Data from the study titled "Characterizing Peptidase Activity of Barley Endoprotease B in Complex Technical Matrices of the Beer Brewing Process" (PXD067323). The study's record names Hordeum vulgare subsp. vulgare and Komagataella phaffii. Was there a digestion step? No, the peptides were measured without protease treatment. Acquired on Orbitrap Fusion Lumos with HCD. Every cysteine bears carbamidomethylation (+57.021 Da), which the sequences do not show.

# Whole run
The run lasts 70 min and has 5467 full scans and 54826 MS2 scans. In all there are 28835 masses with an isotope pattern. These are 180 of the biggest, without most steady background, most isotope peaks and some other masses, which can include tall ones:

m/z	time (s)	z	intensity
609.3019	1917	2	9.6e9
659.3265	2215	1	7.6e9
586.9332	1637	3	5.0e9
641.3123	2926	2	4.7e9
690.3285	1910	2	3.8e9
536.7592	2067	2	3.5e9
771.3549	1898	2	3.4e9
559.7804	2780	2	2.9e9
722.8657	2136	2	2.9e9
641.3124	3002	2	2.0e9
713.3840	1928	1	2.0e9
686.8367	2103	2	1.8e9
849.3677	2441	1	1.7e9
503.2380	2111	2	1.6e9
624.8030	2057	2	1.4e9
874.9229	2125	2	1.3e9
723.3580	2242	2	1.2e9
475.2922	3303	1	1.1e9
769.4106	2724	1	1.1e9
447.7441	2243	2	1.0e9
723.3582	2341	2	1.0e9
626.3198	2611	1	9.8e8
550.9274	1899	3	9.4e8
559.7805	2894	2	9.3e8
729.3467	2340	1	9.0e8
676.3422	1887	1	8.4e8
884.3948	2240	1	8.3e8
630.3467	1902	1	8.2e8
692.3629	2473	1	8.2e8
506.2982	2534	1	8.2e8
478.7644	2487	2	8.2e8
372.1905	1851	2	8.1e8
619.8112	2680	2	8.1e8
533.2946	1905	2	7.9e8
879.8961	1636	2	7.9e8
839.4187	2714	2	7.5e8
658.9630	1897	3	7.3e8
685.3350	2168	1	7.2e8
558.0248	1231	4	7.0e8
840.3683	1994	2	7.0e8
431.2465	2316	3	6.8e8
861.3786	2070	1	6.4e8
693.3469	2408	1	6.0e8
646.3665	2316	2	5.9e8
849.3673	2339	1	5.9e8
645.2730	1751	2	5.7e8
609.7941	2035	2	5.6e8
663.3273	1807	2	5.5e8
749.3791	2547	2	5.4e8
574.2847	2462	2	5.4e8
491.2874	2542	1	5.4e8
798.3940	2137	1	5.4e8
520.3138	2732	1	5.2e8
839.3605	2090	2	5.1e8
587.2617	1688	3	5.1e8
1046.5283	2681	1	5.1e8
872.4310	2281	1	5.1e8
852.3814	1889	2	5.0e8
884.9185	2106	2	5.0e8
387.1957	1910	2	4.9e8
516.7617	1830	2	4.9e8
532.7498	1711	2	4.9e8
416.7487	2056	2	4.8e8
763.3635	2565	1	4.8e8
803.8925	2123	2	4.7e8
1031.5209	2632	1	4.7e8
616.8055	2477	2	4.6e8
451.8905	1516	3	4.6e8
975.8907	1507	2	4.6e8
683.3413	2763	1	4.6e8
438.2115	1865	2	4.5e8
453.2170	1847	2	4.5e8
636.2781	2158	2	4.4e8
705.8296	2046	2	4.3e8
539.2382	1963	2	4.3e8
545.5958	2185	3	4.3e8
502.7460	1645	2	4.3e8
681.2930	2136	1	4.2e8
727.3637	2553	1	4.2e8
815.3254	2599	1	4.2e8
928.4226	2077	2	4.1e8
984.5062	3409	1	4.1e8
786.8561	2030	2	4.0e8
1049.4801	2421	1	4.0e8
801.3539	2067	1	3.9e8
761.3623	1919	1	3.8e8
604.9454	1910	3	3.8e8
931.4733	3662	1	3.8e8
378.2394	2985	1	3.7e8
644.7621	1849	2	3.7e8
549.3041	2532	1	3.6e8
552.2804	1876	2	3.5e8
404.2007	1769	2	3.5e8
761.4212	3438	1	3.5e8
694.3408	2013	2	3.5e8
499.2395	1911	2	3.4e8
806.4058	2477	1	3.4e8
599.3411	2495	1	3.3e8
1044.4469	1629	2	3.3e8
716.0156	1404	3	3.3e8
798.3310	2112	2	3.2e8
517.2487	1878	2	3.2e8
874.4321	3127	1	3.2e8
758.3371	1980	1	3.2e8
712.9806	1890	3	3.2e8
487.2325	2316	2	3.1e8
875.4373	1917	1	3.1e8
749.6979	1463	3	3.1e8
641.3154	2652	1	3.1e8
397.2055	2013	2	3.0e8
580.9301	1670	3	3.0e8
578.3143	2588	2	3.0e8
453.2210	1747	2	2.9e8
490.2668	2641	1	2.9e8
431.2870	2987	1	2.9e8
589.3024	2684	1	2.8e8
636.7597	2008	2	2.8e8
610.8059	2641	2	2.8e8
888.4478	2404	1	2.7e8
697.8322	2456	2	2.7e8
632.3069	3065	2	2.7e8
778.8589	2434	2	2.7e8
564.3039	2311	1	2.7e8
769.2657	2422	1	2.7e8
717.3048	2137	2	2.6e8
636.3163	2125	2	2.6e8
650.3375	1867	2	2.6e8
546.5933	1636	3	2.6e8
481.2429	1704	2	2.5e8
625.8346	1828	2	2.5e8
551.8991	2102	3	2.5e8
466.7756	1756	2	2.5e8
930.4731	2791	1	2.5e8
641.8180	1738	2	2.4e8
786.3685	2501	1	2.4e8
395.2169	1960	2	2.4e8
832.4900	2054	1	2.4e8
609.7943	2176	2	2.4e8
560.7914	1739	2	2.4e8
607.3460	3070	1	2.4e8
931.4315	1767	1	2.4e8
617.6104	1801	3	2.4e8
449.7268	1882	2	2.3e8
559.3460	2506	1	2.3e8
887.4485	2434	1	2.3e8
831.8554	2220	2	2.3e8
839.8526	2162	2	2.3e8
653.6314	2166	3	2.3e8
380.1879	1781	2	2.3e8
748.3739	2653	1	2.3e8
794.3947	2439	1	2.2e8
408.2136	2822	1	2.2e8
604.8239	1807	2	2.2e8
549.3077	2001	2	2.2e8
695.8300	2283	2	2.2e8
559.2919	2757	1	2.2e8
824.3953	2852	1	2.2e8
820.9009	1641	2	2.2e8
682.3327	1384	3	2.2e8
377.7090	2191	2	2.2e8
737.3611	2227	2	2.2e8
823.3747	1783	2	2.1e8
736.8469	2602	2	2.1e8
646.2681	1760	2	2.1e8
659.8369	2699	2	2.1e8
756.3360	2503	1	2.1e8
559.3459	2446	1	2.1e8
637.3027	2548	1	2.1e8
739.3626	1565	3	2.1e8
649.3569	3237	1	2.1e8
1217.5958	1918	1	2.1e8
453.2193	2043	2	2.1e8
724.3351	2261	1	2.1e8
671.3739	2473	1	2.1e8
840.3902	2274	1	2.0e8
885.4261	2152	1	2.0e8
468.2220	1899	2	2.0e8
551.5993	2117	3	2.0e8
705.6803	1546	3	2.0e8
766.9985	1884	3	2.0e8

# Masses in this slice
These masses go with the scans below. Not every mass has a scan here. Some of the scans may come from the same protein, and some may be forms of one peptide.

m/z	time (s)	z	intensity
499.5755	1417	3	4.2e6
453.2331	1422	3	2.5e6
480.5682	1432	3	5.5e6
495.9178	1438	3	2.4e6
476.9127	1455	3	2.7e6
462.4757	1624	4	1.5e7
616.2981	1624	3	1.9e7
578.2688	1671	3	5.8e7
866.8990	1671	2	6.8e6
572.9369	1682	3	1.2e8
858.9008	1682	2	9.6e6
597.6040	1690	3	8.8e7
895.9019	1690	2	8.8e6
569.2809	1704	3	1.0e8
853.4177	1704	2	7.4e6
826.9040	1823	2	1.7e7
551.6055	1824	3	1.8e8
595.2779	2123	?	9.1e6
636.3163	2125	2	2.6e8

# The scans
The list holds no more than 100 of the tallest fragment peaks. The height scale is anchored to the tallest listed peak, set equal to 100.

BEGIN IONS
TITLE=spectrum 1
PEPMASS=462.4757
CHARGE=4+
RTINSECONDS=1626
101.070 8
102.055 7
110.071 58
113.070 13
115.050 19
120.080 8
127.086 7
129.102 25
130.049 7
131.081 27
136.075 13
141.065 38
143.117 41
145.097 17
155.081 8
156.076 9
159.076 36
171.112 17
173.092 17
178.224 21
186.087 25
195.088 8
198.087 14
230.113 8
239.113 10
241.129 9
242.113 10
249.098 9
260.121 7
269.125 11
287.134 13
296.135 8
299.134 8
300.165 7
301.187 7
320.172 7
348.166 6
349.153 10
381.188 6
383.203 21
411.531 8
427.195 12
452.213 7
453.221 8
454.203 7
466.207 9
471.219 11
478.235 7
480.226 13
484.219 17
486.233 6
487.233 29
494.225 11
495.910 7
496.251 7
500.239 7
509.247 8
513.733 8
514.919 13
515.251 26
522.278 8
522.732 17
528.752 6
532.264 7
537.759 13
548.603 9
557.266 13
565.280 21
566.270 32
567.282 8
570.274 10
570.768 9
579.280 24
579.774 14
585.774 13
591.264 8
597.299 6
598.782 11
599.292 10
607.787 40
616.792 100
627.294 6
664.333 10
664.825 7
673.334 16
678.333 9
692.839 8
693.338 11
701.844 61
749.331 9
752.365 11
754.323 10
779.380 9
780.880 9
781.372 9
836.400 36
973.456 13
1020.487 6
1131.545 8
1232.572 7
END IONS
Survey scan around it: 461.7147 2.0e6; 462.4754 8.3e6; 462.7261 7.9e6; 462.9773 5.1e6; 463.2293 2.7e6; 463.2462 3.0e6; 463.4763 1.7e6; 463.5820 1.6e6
Putative peptide: GGATGTGITGTHGTGHTHGLG (0.99)
Explained peaks: imm. H at 110.071 | b2 at 115.050 | internal-TG-CO at 131.081 | internal-TG-H2O at 141.065 | internal-AT-CO at 145.097 | internal-AT-H2O at 155.081 | internal-TG at 159.076 | y2-H2O at 171.112 | internal-AT at 173.092 | b3 at 186.087 | internal-HG at 195.088 | internal-GAT at 230.113 | internal-TH at 239.113 | b4-H2O at 269.125 | b4 at 287.134 | internal-GTH at 296.135 | y8-H2O²⁺ at 381.188 | y4 at 383.203 | y13³⁺ at 411.531 | b6-H2O at 427.195 | y10-H2O²⁺ at 478.235 | b7-H2O at 484.219 | y10²⁺ at 487.233 | y11-H2O²⁺ at 528.752 | y11²⁺ at 537.759 | y12-H2O²⁺ at 557.266 | y12²⁺ at 566.270 | y20³⁺ at 597.299 | y13-H2O²⁺ at 607.787 | y13²⁺ at 616.792 | y14-H2O²⁺ at 664.333 | y14²⁺ at 673.334 | y7 at 678.333 | y15-H2O²⁺ at 692.839 | y15-H2O²⁺ 13C at 693.338 | y15²⁺ at 701.844 | y16²⁺ at 752.365 | y8 at 779.380 | y17²⁺ at 780.880 | y9 at 836.400 | y10 at 973.456 | y12 at 1131.545 | y13 at 1232.572

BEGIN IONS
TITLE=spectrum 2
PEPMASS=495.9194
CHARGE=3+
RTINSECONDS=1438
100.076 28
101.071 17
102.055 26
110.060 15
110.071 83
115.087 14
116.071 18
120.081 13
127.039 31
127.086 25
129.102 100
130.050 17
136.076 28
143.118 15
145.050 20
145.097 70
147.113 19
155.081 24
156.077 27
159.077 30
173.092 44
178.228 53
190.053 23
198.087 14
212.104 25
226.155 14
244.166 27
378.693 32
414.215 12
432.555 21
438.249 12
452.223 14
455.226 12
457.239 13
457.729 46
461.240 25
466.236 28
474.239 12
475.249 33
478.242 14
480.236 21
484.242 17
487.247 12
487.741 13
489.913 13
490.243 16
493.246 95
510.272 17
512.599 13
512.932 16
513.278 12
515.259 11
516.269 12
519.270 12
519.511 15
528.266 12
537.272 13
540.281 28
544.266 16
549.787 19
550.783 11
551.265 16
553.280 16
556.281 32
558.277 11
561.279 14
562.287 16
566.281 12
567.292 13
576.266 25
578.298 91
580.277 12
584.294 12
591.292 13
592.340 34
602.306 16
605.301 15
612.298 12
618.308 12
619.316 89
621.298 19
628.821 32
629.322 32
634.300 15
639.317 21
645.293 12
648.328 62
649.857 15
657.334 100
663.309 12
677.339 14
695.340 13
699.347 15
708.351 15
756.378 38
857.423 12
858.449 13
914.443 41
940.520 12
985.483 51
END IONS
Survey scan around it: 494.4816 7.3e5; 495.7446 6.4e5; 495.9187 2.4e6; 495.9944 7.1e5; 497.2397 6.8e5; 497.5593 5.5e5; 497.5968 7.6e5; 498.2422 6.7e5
Putative peptide: ATGTGIAGTHGTGRTAG (0.99)
Explained peaks: imm. H at 110.071 | a2 at 145.097 | b2-H2O at 155.081 | internal-TG at 159.077 | b2 at 173.092 | b3-H2O at 212.104 | y8²⁺ at 378.693 | y10²⁺ at 457.729 | y5 at 461.240 | y11-H2O²⁺ at 484.242 | precursor-H2O³⁺ at 489.913 | precursor-NH3³⁺ at 490.243 | y11²⁺ at 493.246 | y12²⁺ at 549.787 | y6 at 562.287 | y13²⁺ at 578.298 | y7 at 619.316 | y14²⁺ at 628.821 | b8 at 629.322 | y15-H2O²⁺ at 648.328 | y15²⁺ at 657.334 | y16-NH3²⁺ at 699.347 | y8 at 756.378 | y9 at 857.423 | y10 at 914.443 | y11 at 985.483

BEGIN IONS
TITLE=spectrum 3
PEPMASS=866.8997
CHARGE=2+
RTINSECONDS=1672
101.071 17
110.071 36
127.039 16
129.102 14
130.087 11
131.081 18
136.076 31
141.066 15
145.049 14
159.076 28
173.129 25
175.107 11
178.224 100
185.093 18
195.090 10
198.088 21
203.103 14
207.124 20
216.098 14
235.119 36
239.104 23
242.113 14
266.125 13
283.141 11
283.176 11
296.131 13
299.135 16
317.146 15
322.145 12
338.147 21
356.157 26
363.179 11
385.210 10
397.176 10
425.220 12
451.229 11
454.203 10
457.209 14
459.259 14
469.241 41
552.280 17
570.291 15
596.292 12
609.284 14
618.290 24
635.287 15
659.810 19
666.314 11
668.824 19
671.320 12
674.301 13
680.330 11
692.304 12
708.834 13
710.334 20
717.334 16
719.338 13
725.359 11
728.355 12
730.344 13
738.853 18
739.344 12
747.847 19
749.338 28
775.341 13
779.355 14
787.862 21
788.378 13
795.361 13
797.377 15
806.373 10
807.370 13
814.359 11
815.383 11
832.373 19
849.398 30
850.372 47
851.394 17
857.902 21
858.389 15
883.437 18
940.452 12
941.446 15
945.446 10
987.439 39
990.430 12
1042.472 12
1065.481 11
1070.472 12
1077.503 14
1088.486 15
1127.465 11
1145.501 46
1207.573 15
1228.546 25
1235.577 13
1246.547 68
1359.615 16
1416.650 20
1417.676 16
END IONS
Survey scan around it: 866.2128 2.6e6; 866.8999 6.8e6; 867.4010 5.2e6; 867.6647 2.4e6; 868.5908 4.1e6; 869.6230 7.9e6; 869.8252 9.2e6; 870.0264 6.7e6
Putative peptide: GTGTGITGTHGTGHTTGYG (0.99)
Explained peaks: imm. H at 110.071 | a2 at 131.081 | imm. Y at 136.076 | b2-H2O at 141.066 | b2 at 159.076 | internal-TT-CO at 175.107 | internal-TT-H2O at 185.093 | internal-HG at 195.090 | b3-H2O at 198.088 | internal-TT at 203.103 | b3 at 216.098 | y2 at 239.104 | b4-H2O at 299.135 | b4 at 317.146 | b5-H2O at 356.157 | y4 at 397.176 | b6-H2O at 469.241 | b7-H2O at 570.291 | b14-H2O²⁺ at 609.284 | b14²⁺ at 618.290 | y6 at 635.287 | b15-H2O²⁺ at 659.810 | b15²⁺ at 668.824 | y14-H2O²⁺ at 671.320 | y7-H2O at 674.301 | y14²⁺ at 680.330 | y7 at 692.304 | y15²⁺ at 708.834 | b16-H2O²⁺ at 710.334 | b16²⁺ at 719.338 | b9-H2O at 728.355 | b17-H2O²⁺ at 738.853 | b17²⁺ at 747.847 | y8-H2O at 775.341 | y17²⁺ at 787.862 | y9-H2O at 832.373 | y9 at 850.372 | precursor-H2O²⁺ at 857.902 | precursor-NH3²⁺ at 858.389 | b10 at 883.437 | b11 at 940.452 | y10 at 987.439 | y11-H2O at 1070.472 | y11 at 1088.486 | y12-H2O at 1127.465 | y12 at 1145.501 | y13-H2O at 1228.546 | b14 at 1235.577 | y13 at 1246.547 | y14 at 1359.615 | y15 at 1416.650

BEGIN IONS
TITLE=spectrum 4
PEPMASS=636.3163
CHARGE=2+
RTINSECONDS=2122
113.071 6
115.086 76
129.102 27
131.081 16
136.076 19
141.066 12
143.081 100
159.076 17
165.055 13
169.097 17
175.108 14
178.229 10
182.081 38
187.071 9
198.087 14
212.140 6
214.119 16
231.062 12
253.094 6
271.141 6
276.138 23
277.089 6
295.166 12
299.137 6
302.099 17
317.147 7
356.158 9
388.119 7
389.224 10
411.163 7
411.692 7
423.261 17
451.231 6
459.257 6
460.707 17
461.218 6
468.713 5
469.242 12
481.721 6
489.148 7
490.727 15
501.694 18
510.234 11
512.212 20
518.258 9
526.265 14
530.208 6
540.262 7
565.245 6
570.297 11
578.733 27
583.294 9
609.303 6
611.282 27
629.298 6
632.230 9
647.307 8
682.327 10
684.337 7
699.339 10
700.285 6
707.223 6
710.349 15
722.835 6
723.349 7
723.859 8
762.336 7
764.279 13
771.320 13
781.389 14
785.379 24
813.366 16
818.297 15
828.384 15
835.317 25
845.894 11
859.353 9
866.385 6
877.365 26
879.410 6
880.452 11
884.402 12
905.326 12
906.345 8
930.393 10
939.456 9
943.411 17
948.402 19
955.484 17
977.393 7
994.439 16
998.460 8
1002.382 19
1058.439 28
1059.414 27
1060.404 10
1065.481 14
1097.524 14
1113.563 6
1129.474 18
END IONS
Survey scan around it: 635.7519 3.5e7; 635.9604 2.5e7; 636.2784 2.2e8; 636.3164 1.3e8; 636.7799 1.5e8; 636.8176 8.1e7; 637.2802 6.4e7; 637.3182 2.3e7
Putative peptide: GTGTGITGTHDVVG (0.99)
Explained peaks: a2 at 131.081 | b2-H2O at 141.066 | b2 at 159.076 | y2 at 175.108 | b3-H2O at 198.087 | b4-H2O at 299.137 | b4 at 317.147 | b5-H2O at 356.158 | b6-H2O at 469.242 | b11-H2O²⁺ at 490.727 | y5 at 526.265 | b12-H2O²⁺ at 540.262 | b7-H2O at 570.297 | y6-H2O at 609.303 | y7 at 684.337 | y8 at 785.379 | y9-H2O at 880.452 | y10 at 955.484 | b11 at 998.460 | b12 at 1097.524 | y12 at 1113.563

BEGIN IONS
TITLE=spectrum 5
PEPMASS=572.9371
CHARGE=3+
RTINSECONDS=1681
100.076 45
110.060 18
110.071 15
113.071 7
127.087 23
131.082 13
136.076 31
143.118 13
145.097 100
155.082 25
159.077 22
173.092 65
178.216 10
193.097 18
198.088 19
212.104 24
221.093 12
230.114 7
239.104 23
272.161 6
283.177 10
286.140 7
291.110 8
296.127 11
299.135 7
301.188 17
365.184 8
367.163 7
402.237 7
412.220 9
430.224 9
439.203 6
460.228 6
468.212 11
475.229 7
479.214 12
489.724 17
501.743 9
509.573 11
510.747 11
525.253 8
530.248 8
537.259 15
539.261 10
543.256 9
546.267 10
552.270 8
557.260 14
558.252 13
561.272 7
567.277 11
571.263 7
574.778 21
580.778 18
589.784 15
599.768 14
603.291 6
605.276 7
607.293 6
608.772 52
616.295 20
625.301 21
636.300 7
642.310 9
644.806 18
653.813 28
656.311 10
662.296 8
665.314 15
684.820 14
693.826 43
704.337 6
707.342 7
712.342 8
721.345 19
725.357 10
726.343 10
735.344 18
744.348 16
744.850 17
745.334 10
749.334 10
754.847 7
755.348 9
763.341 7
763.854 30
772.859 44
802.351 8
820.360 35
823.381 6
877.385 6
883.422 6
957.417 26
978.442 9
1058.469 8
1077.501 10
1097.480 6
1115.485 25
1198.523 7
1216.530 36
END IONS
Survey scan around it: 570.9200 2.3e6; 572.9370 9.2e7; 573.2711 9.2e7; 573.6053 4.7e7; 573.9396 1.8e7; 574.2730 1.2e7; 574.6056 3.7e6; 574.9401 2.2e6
Putative peptide: ATGTGITGTHGTGHTAGYG (0.99)
Explained peaks: imm. H at 110.071 | internal-TG-CO at 131.082 | imm. Y at 136.076 | a2 at 145.097 | b2-H2O at 155.082 | internal-TG at 159.077 | b2 at 173.092 | b3-H2O at 212.104 | y2-H2O at 221.093 | b3 at 230.114 | y2 at 239.104 | internal-TGI at 272.161 | y3 at 296.127 | y4 at 367.163 | y5 at 468.212 | y10²⁺ at 479.214 | y12²⁺ at 558.252 | y13-H2O²⁺ at 599.768 | y6 at 605.276 | y13²⁺ at 608.772 | b14-H2O²⁺ at 616.295 | b14²⁺ at 625.301 | y14-H2O²⁺ at 656.311 | y7 at 662.296 | y14²⁺ at 665.314 | y15-H2O²⁺ at 684.820 | y15²⁺ at 693.826 | y16-H2O²⁺ at 735.344 | y16²⁺ at 744.348 | y16²⁺ 13C at 744.850 | y8-H2O at 745.334 | y8 at 763.341 | y17-H2O²⁺ at 763.854 | y17²⁺ at 772.859 | y9-H2O at 802.351 | y9 at 820.360 | y18²⁺ at 823.381 | y10 at 957.417 | y11 at 1058.469 | y12-H2O at 1097.480 | y12 at 1115.485 | y13-H2O at 1198.523 | y13 at 1216.530

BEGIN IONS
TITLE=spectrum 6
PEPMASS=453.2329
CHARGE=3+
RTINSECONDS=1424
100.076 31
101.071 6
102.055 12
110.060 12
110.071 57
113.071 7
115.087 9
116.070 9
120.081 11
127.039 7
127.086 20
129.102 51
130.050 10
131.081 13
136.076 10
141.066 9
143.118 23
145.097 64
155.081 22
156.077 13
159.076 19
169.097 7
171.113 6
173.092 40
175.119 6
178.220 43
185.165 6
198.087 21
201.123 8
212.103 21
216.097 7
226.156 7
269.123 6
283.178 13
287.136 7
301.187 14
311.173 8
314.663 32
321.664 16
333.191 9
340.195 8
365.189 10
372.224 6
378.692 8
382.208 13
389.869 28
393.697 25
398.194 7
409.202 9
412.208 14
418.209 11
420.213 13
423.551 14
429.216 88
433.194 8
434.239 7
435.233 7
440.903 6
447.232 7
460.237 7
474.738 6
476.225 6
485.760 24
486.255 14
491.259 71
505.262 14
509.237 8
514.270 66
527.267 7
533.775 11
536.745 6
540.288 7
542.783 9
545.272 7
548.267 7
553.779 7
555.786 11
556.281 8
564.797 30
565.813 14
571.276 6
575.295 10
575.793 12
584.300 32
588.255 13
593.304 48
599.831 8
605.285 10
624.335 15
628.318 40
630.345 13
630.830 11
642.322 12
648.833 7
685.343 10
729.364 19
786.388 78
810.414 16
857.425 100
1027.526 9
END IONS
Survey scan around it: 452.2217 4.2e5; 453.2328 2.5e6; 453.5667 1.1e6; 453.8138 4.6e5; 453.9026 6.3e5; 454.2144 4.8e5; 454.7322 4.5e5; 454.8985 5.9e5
Compared with scan 2, this peptide measures about 128.06 Da lighter. Shared peaks include that scan's b2. Moved by the same mass, divided by the ion's charge: scan 2's y6 to 434.239 (y4 here), y7 to 491.259 (y5 here), y8 to 628.318 (y6 here), y8²⁺ to 314.663 (y6²⁺ here), y9 to 729.364 (y7 here).
Putative peptide: ATGTGIAGTHGTGRT (0.99)
Explained peaks: y1-H2O at 102.055 | imm. H at 110.071 | internal-TG-CO at 131.081 | internal-TG-H2O at 141.066 | internal-GI-CO at 143.118 | a2 at 145.097 | b2-H2O at 155.081 | internal-TG at 159.076 | internal-GI at 171.113 | b2 at 173.092 | internal-GTG-H2O at 198.087 | b3-H2O at 212.103 | internal-GTG at 216.097 | y6²⁺ at 314.663 | y3 at 333.191 | y7²⁺ at 365.189 | y8²⁺ at 393.697 | y9-H2O²⁺ at 420.213 | y9²⁺ at 429.216 | y4 at 434.239 | precursor-H2O³⁺ at 447.232 | y10²⁺ at 485.760 | y5 at 491.259 | y11-H2O²⁺ at 505.262 | y11²⁺ at 514.270 | y12-H2O²⁺ at 555.786 | y12-NH3²⁺ at 556.281 | y12²⁺ at 564.797 | y13-H2O²⁺ at 584.300 | y13²⁺ at 593.304 | y6 at 628.318 | y7 at 729.364 | y8 at 786.388 | y9 at 857.425 | y11 at 1027.526

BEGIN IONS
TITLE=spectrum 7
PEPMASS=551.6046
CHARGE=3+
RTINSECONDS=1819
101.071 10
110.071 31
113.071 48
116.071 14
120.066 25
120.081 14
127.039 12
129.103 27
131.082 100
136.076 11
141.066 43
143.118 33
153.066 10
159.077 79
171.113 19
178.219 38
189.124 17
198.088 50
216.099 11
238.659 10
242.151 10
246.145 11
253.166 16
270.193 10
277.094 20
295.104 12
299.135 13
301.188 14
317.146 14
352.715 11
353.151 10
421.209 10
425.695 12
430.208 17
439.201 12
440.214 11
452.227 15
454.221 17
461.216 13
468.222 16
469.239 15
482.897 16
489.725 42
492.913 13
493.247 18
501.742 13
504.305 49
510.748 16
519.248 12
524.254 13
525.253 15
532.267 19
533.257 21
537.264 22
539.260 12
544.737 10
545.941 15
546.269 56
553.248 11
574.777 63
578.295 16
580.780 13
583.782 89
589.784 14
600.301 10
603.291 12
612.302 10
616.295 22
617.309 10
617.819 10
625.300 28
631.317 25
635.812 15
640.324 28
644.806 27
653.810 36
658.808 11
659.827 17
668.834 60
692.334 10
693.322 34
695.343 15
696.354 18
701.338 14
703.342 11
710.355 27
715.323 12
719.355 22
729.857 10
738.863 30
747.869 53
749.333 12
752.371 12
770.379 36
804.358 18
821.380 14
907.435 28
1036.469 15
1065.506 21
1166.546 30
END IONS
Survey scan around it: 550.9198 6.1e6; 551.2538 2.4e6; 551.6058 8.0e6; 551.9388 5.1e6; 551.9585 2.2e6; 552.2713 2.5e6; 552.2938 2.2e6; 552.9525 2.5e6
Putative peptide: GTGTGITGTHGTGHTAGLG (0.99)
Explained peaks: imm. H at 110.071 | a2 at 131.082 | b2-H2O at 141.066 | b2 at 159.077 | y2-H2O at 171.113 | y2 at 189.124 | b3-H2O at 198.088 | b3 at 216.099 | internal-AGL at 242.151 | y3 at 246.145 | b4-H2O at 299.135 | b4 at 317.146 | y10²⁺ at 454.221 | b6-H2O at 469.239 | y12-H2O²⁺ at 524.254 | y12²⁺ at 533.257 | y13-H2O²⁺ at 574.777 | y13²⁺ at 583.782 | y14-H2O²⁺ at 631.317 | y14²⁺ at 640.324 | y15-H2O²⁺ at 659.827 | y15²⁺ at 668.834 | y8-H2O at 695.343 | y16-H2O²⁺ at 710.355 | y16²⁺ at 719.355 | y17-H2O²⁺ at 738.863 | y17²⁺ at 747.869 | y9-H2O at 752.371 | y9 at 770.379 | y10 at 907.435 | y12 at 1065.506 | y13 at 1166.546

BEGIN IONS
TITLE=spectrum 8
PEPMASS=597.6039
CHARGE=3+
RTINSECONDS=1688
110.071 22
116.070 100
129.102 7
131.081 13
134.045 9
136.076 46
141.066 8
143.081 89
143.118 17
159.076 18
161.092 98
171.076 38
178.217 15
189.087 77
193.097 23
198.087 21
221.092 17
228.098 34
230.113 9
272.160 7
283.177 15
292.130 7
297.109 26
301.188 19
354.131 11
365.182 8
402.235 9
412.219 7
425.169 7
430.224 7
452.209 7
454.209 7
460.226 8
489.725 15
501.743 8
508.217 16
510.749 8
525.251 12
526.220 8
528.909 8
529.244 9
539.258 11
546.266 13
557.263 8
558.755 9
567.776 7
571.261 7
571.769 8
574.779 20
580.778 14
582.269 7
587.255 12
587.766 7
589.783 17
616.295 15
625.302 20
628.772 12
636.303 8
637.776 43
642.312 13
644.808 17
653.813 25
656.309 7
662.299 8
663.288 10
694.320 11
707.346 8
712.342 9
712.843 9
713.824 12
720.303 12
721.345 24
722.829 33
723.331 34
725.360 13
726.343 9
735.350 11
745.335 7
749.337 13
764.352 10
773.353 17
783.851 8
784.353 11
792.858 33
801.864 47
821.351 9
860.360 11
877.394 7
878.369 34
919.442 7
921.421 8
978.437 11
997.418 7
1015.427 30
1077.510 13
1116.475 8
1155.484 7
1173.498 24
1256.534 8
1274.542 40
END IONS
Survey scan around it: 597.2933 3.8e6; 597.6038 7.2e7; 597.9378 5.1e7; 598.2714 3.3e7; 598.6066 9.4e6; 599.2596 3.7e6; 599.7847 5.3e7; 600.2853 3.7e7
Putative peptide: STGTGITGTHGTGHTAGYD (0.99)
Explained peaks: imm. H at 110.071 | internal-TG-CO at 131.081 | y1 at 134.045 | imm. Y at 136.076 | internal-TG-H2O at 141.066 | internal-TG at 159.076 | a2 at 161.092 | b2-H2O at 171.076 | b2 at 189.087 | internal-GY-CO at 193.097 | internal-GY at 221.092 | b3-H2O at 228.098 | internal-TAG at 230.113 | internal-TGI at 272.160 | internal-AGY at 292.130 | y2 at 297.109 | y3 at 354.131 | y4 at 425.169 | y10²⁺ at 508.217 | y5 at 526.220 | y12²⁺ at 587.255 | y13-H2O²⁺ at 628.772 | y13²⁺ at 637.776 | y14²⁺ at 694.320 | y15-H2O²⁺ at 713.824 | y7 at 720.303 | y15²⁺ at 722.829 | y15²⁺ 13C at 723.331 | y16-H2O²⁺ at 764.352 | y16²⁺ at 773.353 | y17-H2O²⁺ at 792.858 | y17²⁺ at 801.864 | y8 at 821.351 | y9-H2O at 860.360 | y9 at 878.369 | y10-H2O at 997.418 | y10 at 1015.427 | y11 at 1116.475 | y12-H2O at 1155.484 | y12 at 1173.498 | y13-H2O at 1256.534 | y13 at 1274.542

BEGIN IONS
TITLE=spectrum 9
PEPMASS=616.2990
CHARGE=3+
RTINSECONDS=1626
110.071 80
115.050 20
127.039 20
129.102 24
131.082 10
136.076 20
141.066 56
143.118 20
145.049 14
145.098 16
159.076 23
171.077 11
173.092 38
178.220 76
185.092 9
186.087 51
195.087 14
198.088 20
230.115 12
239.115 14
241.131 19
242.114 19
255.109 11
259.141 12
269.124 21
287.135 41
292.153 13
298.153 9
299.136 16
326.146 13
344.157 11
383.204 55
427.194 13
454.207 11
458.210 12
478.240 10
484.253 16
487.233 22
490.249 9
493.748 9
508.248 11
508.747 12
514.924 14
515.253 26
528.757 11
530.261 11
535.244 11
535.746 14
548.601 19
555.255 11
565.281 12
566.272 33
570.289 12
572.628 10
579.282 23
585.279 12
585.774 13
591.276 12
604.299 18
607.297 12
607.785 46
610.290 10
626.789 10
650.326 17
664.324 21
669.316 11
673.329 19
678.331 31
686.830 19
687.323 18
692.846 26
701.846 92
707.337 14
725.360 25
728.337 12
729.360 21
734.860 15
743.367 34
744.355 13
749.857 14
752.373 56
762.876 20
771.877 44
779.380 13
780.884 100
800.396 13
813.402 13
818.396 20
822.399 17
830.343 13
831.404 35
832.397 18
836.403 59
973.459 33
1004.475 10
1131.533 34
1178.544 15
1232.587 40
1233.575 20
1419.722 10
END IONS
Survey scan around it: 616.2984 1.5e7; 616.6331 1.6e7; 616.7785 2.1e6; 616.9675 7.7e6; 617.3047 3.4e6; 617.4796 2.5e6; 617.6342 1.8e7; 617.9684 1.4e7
Same neutral mass as scan 1, at another charge and at about the same time. Recurring here: scan 1's y10²⁺, y12, y12²⁺, y13, y14²⁺, y15²⁺, y16²⁺ and y17²⁺.
Putative peptide: GGATGTGITGTHGTGHTHGLG (0.99)
Explained peaks: imm. H at 110.071 | b2 at 115.050 | internal-TG-CO at 131.082 | internal-TG-H2O at 141.066 | internal-AT-CO at 145.098 | internal-TG at 159.076 | internal-AT at 173.092 | b3 at 186.087 | internal-HG at 195.087 | internal-GAT at 230.115 | internal-TH at 239.115 | a4 at 259.141 | b4-H2O at 269.124 | b4 at 287.135 | b5-H2O at 326.146 | b5 at 344.157 | y4 at 383.204 | b6-H2O at 427.194 | y5 at 484.253 | y10²⁺ at 487.233 | y11-H2O²⁺ at 528.757 | y12²⁺ at 566.272 | b14²⁺ at 585.279 | y13-H2O²⁺ at 607.785 | precursor-H2O³⁺ at 610.290 | y14-H2O²⁺ at 664.324 | y14²⁺ at 673.329 | y7 at 678.331 | y15-H2O²⁺ at 692.846 | y15²⁺ at 701.846 | y16-H2O²⁺ at 743.367 | y16²⁺ at 752.373 | y17-H2O²⁺ at 771.877 | y8 at 779.380 | y17²⁺ at 780.884 | y9-H2O at 818.396 | y18-H2O²⁺ at 822.399 | y18²⁺ at 831.404 | y9 at 836.403 | y10 at 973.459 | y12 at 1131.533 | y13 at 1232.587

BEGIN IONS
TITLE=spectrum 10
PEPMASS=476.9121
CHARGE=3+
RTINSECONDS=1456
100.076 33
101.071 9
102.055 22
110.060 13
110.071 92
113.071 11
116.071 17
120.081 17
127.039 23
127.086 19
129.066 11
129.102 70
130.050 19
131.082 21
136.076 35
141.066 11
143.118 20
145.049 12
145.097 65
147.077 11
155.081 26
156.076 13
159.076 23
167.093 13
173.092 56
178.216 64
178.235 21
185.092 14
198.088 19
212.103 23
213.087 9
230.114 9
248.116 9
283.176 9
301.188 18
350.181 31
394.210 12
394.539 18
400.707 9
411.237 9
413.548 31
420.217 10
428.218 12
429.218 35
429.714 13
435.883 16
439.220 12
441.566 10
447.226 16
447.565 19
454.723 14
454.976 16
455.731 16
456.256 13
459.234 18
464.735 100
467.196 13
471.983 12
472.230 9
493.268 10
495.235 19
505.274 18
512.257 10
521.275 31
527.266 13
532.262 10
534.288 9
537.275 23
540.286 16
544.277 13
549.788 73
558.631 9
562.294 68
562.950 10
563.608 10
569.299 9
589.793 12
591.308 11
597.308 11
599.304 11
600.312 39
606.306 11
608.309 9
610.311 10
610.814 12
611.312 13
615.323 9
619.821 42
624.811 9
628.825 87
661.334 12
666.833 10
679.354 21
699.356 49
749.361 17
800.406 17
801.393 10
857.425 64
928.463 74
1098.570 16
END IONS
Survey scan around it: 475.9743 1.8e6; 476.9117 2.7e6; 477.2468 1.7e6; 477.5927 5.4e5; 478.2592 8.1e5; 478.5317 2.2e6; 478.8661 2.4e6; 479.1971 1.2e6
Against scan 2, this peptide measures about 57.02 Da lighter. Shared peaks include scan 2's b2. Moved by the same mass, divided by the ion's charge: that scan's y6 to 505.274 (y5 here), y7 to 562.294 (y6 here), y8 to 699.356 (y7 here), y8²⁺ to 350.181 (y7²⁺ here), y9 to 800.406 (y8 here).
Putative peptide: ATGTGIAGTHGTGRTA (0.99)
Explained peaks: internal-AG-CO at 101.071 | imm. H at 110.071 | internal-AG at 129.066 | internal-TG-CO at 131.082 | internal-TG-H2O at 141.066 | a2 at 145.097 | b2-H2O at 155.081 | internal-TG at 159.076 | b2 at 173.092 | b3-H2O at 212.103 | b3 at 230.114 | y7²⁺ at 350.181 | y8²⁺ at 400.707 | y9-H2O²⁺ at 420.217 | y9²⁺ at 429.218 | y10-H2O²⁺ at 455.731 | y10²⁺ at 464.735 | y5 at 505.274 | y11²⁺ at 521.275 | y12²⁺ at 549.788 | y6 at 562.294 | y13-H2O²⁺ at 591.308 | y13²⁺ at 600.312 | b14-H2O²⁺ at 610.814 | b8-H2O at 611.312 | b14²⁺ at 619.821 | y14²⁺ at 628.825 | b15-H2O²⁺ at 661.334 | y15²⁺ at 679.354 | y7 at 699.356 | y8 at 800.406 | y9 at 857.425 | y10 at 928.463 | y12 at 1098.570

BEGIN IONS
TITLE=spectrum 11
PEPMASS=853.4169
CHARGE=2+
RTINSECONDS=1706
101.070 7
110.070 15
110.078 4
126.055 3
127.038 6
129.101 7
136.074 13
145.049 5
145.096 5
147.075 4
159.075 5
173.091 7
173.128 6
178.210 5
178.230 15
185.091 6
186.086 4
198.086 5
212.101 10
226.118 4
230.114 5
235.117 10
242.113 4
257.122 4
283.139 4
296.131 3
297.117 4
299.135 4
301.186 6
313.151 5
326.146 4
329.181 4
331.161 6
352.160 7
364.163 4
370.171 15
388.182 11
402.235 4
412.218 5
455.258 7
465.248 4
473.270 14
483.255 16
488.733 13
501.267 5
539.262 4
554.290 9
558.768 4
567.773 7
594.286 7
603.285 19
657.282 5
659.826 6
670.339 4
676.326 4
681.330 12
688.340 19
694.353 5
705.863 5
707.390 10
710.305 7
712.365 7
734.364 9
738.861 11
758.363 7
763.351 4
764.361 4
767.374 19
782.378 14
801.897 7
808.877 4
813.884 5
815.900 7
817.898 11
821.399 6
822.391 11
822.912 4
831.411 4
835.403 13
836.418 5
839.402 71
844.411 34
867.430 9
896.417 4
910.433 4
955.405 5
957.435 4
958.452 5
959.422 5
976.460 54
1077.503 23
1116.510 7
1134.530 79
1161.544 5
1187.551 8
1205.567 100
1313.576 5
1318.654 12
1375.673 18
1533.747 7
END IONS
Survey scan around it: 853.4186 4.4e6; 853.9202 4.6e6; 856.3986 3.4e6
Compared with scan 2, this peptide measures about 220.08 Da heavier. Shared peaks include that scan's b2. Moved by the same mass, divided by the ion's charge: scan 2's y5 to 681.330 (y7 here), y6 to 782.378 (y8 here), y7 to 839.402 (y9 here), y8 to 976.460 (y10 here), y8²⁺ to 488.733 (y10²⁺ here).
Putative peptide: ATGTGIAGTHGTGRTAGYG (0.99)
Explained peaks: imm. H at 110.070 | imm. Y at 136.074 | a2 at 145.096 | internal-TG at 159.075 | b2 at 173.091 | b3-H2O at 212.101 | b3 at 230.114 | b4-H2O at 313.151 | internal-GTGI at 329.181 | b4 at 331.161 | b5-H2O at 370.171 | b5 at 388.182 | a6 at 473.270 | b6-H2O at 483.255 | y10²⁺ at 488.733 | b6 at 501.267 | y11²⁺ at 539.262 | b7-H2O at 554.290 | y12-H2O²⁺ at 558.768 | y12²⁺ at 567.773 | y13-H2O²⁺ at 594.286 | y13²⁺ at 603.285 | y14²⁺ at 659.826 | b15²⁺ at 670.339 | y7 at 681.330 | y15²⁺ at 688.340 | b16²⁺ at 705.863 | b9-H2O at 712.365 | b17²⁺ at 734.364 | y16²⁺ at 738.861 | y17-H2O²⁺ at 758.363 | y8-H2O at 764.361 | y17²⁺ at 767.374 | y8 at 782.378 | b18²⁺ at 815.900 | y18²⁺ at 817.898 | y9-H2O at 821.399 | y9 at 839.402 | precursor-H2O²⁺ at 844.411 | b10 at 867.430 | y10-H2O at 958.452 | y10-NH3 at 959.422 | y10 at 976.460 | y11 at 1077.503 | y12-H2O at 1116.510 | y12 at 1134.530 | y13-H2O at 1187.551 | y13 at 1205.567 | y14 at 1318.654 | y15 at 1375.673 | y17 at 1533.747

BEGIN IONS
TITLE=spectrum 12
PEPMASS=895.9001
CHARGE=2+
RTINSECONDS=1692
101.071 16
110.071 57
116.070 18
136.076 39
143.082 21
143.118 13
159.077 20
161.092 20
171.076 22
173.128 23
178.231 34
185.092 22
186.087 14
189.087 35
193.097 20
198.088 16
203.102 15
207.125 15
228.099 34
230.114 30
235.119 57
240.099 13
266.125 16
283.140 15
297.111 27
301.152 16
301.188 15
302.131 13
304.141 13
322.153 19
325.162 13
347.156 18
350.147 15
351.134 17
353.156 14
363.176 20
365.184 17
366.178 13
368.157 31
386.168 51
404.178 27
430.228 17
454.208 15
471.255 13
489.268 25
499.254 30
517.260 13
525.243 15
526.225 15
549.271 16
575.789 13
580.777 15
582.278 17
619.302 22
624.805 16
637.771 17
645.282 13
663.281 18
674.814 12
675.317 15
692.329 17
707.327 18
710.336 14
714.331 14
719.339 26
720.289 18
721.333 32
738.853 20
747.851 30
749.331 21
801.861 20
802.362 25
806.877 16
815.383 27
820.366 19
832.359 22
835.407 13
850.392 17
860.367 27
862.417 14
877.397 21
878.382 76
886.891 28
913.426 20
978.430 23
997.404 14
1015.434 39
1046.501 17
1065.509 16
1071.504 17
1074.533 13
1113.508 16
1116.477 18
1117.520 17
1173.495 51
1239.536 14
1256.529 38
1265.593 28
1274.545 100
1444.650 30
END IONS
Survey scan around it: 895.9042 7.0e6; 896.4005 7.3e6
Same neutral mass as scan 8, in a different charge state and at about the same time. The peaks in common include that scan's y5, y7, y10, y11, y12, y13, y13²⁺ and y17²⁺.
Putative peptide: STGTGITGTHGTGHTAGYD (0.99)
Explained peaks: imm. H at 110.071 | imm. Y at 136.076 | internal-TG at 159.077 | a2 at 161.092 | b2-H2O at 171.076 | b2 at 189.087 | b3-H2O at 228.099 | internal-TAG at 230.114 | y2 at 297.111 | b4 at 347.156 | internal-GTHG at 353.156 | b5-H2O at 386.168 | b5 at 404.178 | a6 at 489.268 | b6-H2O at 499.254 | b6 at 517.260 | y5 at 526.225 | y13²⁺ at 637.771 | y6 at 663.281 | b15-H2O²⁺ at 674.814 | b15-H2O²⁺ 13C at 675.317 | b16-H2O²⁺ at 710.336 | b16²⁺ at 719.339 | y7 at 720.289 | b17-H2O²⁺ at 738.853 | b17²⁺ at 747.851 | y17²⁺ at 801.861 | y17²⁺ 13C at 802.362 | b18-H2O²⁺ at 820.366 | y9-H2O at 860.367 | precursor-H2O²⁺ at 886.891 | b10 at 913.426 | y10-H2O at 997.404 | y10 at 1015.434 | b12 at 1071.504 | y11 at 1116.477 | y12 at 1173.495 | y13-H2O at 1256.529 | b14 at 1265.593 | y13 at 1274.545 | y15 at 1444.650

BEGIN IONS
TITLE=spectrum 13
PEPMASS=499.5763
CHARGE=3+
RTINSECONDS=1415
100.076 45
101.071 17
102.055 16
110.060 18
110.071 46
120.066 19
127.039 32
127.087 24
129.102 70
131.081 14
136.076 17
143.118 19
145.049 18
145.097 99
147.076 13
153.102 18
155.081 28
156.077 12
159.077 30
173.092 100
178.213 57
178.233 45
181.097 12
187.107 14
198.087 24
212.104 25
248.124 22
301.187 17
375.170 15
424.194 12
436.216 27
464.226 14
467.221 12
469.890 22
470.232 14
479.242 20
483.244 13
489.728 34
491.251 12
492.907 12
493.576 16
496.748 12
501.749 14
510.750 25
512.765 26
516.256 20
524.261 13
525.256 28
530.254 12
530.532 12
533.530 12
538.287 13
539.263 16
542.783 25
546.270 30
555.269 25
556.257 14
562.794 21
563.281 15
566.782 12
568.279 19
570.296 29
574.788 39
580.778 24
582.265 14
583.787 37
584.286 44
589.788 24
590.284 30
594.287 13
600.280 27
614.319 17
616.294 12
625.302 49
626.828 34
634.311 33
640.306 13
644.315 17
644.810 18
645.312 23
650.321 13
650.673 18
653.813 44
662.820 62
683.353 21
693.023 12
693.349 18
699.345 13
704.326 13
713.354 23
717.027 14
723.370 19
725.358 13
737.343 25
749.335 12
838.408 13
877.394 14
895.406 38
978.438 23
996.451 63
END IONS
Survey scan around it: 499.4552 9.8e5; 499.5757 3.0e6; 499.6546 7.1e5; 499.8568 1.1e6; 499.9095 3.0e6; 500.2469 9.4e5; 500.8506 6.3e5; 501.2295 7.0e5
Compared with scan 5, the neutral mass is about 220.08 Da lighter. Recurring here: scan 5's b2 and b14²⁺. Moved by the same mass: scan 5's y4 to 147.076 (y2 here), y5 to 248.124 (y3 here), y9 to 600.280 (y7 here), y10 to 737.343 (y8 here), y12 to 895.406 (y10 here).
Putative peptide: ATGTGITGTHGTGHTAG (0.99)
Explained peaks: imm. H at 110.071 | a2 at 145.097 | y2 at 147.076 | b2-H2O at 155.081 | b2 at 173.092 | b3-H2O at 212.104 | y3 at 248.124 | y5-H2O at 424.194 | y11-H2O²⁺ at 489.728 | precursor-H2O³⁺ at 493.576 | y12-H2O²⁺ at 546.270 | y12²⁺ at 555.269 | y7-H2O at 582.265 | y13²⁺ at 583.787 | y13²⁺ 13C at 584.286 | y7 at 600.280 | b14-H2O²⁺ at 616.294 | b14²⁺ at 625.302 | y14²⁺ at 634.311 | y15-H2O²⁺ at 653.813 | y15²⁺ at 662.820 | y16-H2O²⁺ at 704.326 | y8 at 737.343 | y10-H2O at 877.394 | y10 at 895.406 | y11-H2O at 978.438 | y11 at 996.451

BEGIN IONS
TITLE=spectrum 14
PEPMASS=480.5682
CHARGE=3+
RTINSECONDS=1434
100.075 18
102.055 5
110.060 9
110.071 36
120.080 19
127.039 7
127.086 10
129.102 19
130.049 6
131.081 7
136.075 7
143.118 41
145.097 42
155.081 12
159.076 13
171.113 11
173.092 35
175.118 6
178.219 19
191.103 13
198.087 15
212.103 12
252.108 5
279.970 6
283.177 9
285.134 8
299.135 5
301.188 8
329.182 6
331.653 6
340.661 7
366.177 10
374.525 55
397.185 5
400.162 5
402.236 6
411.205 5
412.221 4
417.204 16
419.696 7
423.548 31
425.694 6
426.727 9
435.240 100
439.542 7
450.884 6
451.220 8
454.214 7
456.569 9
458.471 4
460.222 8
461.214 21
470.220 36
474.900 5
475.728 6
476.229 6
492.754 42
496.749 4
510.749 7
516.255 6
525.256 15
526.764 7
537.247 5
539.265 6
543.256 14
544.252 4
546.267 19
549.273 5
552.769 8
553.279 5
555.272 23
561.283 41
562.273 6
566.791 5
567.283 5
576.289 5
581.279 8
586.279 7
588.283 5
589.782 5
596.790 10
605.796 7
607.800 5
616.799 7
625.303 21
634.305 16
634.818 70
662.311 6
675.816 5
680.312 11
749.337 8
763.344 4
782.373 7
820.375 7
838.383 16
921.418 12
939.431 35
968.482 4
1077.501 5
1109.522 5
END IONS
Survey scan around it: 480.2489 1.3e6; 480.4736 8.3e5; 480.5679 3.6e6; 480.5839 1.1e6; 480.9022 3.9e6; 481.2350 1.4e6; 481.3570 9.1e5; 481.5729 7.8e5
Against scan 13, the neutral mass is about 57.02 Da lighter. Recurring here: scan 13's b2 and b14²⁺. Moved by the same mass: scan 13's y3 to 191.103 (y2 here), y7 to 543.256 (y6 here), y8 to 680.312 (y7 here), y10 to 838.383 (y9 here), y11 to 939.431 (y10 here).
Putative peptide: ATGTGITGTHGTGHTA (0.99)
Explained peaks: imm. H at 110.071 | a2 at 145.097 | b2-H2O at 155.081 | b2 at 173.092 | y2 at 191.103 | b3-H2O at 212.103 | internal-GTGI at 329.182 | y7-H2O²⁺ at 331.653 | y7²⁺ at 340.661 | internal-TGTH at 397.185 | y9²⁺ at 419.696 | y10-H2O²⁺ at 461.214 | y10²⁺ at 470.220 | precursor-NH3³⁺ at 474.900 | y11²⁺ at 526.764 | y6 at 543.256 | y12-H2O²⁺ at 546.267 | y12²⁺ at 555.272 | y13-H2O²⁺ at 596.790 | y13²⁺ at 605.796 | b14²⁺ at 625.303 | y14²⁺ at 634.305 | y7-H2O at 662.311 | b15²⁺ at 675.816 | y7 at 680.312 | y8-H2O at 763.344 | y9-H2O at 820.375 | y9 at 838.383 | y10-H2O at 921.418 | y10 at 939.431 | y12 at 1109.522

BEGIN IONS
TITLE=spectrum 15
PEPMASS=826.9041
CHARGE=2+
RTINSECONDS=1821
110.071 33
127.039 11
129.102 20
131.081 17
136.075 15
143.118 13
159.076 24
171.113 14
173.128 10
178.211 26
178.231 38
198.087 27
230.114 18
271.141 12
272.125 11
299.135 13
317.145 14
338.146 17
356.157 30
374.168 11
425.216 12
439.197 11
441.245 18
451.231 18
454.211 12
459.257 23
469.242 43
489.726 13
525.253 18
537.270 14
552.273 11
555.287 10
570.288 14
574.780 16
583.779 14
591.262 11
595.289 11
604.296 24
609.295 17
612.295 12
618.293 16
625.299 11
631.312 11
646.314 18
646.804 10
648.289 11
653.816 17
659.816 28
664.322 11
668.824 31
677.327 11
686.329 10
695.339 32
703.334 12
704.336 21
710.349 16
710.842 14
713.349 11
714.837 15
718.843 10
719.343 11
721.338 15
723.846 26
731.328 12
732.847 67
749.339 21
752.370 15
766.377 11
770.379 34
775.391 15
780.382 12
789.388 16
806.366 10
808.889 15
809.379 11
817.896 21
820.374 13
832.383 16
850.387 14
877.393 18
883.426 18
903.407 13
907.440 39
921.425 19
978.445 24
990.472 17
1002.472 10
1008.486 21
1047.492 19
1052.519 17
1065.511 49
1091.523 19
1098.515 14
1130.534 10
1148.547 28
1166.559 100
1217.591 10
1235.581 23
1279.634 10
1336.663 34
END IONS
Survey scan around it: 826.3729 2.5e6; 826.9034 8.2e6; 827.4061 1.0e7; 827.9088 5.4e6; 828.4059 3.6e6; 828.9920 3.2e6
Same neutral mass as scan 7, in a different charge state and at about the same time. The peaks in common include that scan's b2, b4, y9, y10, y12, y13 and y13²⁺.
Putative peptide: GTGTGITGTHGTGHTAGLG (0.99)
Explained peaks: imm. H at 110.071 | a2 at 131.081 | b2 at 159.076 | y2-H2O at 171.113 | b3-H2O at 198.087 | internal-TAG at 230.114 | b4-H2O at 299.135 | b4 at 317.145 | b5-H2O at 356.157 | b5 at 374.168 | b6-H2O at 469.242 | y6 at 555.287 | b7-H2O at 570.288 | y13-H2O²⁺ at 574.780 | y13²⁺ at 583.779 | b14-H2O²⁺ at 609.295 | b14²⁺ at 618.293 | y14-H2O²⁺ at 631.312 | b15-H2O²⁺ at 659.816 | b15²⁺ at 668.824 | y8-H2O at 695.339 | b16²⁺ at 704.336 | y16-H2O²⁺ at 710.349 | y8 at 713.349 | b17-H2O²⁺ at 723.846 | b17²⁺ at 732.847 | y9-H2O at 752.370 | y9 at 770.379 | b18-H2O²⁺ at 780.382 | b18²⁺ at 789.388 | precursor-H2O²⁺ at 817.896 | b10 at 883.426 | y10 at 907.440 | y11-H2O at 990.472 | y11 at 1008.486 | y12-H2O at 1047.492 | y12 at 1065.511 | b13 at 1098.515 | y13-H2O at 1148.547 | y13 at 1166.559 | b14 at 1235.581 | y14 at 1279.634 | y15 at 1336.663

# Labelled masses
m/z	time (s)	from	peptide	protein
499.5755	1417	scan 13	ATGTGITGTHGTGHTAG	Dehydrin (A0A8I6XWW8)
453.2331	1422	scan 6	ATGTGIAGTHGTGRT	Dehydrin (A0A8I6XWW8)
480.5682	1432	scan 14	ATGTGITGTHGTGHTA	Dehydrin (A0A8I6XWW8)
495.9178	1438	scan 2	ATGTGIAGTHGTGRTAG	Dehydrin (A0A8I6XWW8)
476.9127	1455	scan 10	ATGTGIAGTHGTGRTA	Dehydrin (A0A8I6XWW8)
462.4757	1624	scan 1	GGATGTGITGTHGTGHTHGLG	Dehydrin (A0A8I6XWW8)
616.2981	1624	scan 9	GGATGTGITGTHGTGHTHGLG	Dehydrin (A0A8I6XWW8)
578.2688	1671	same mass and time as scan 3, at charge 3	GTGTGITGTHGTGHTTGYG	Dehydrin (A0A8I6XWW8)
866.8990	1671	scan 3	GTGTGITGTHGTGHTTGYG	Dehydrin (A0A8I6XWW8)
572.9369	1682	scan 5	ATGTGITGTHGTGHTAGYG	Dehydrin (A0A8I6XWW8)
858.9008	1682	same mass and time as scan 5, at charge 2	ATGTGITGTHGTGHTAGYG	Dehydrin (A0A8I6XWW8)
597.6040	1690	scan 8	STGTGITGTHGTGHTAGYD	Dehydrin (A0A8I6XWW8)
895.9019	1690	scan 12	STGTGITGTHGTGHTAGYD	Dehydrin (A0A8I6XWW8)
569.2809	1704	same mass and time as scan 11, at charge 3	ATGTGIAGTHGTGRTAGYG	Dehydrin (A0A8I6XWW8)
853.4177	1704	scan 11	ATGTGIAGTHGTGRTAGYG	Dehydrin (A0A8I6XWW8)
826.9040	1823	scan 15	GTGTGITGTHGTGHTAGLG	Dehydrin (A0A8I6XWW8)
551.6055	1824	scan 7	GTGTGITGTHGTGHTAGLG	Dehydrin (A0A8I6XWW8)
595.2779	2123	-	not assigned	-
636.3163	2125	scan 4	GTGTGITGTHDVVG	Dehydrin (A0A8I6XWW8)

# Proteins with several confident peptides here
- Scans 1, 2, 3, 4, 5, 6, 7, 8, 9, 10, 11, 12, 13, 14 and 15: 12 peptides of Dehydrin (LOC123447685, A0A8I6XWW8, Hordeum vulgare). These scans cover residues 176-272 and 292-324 of its 486 residues.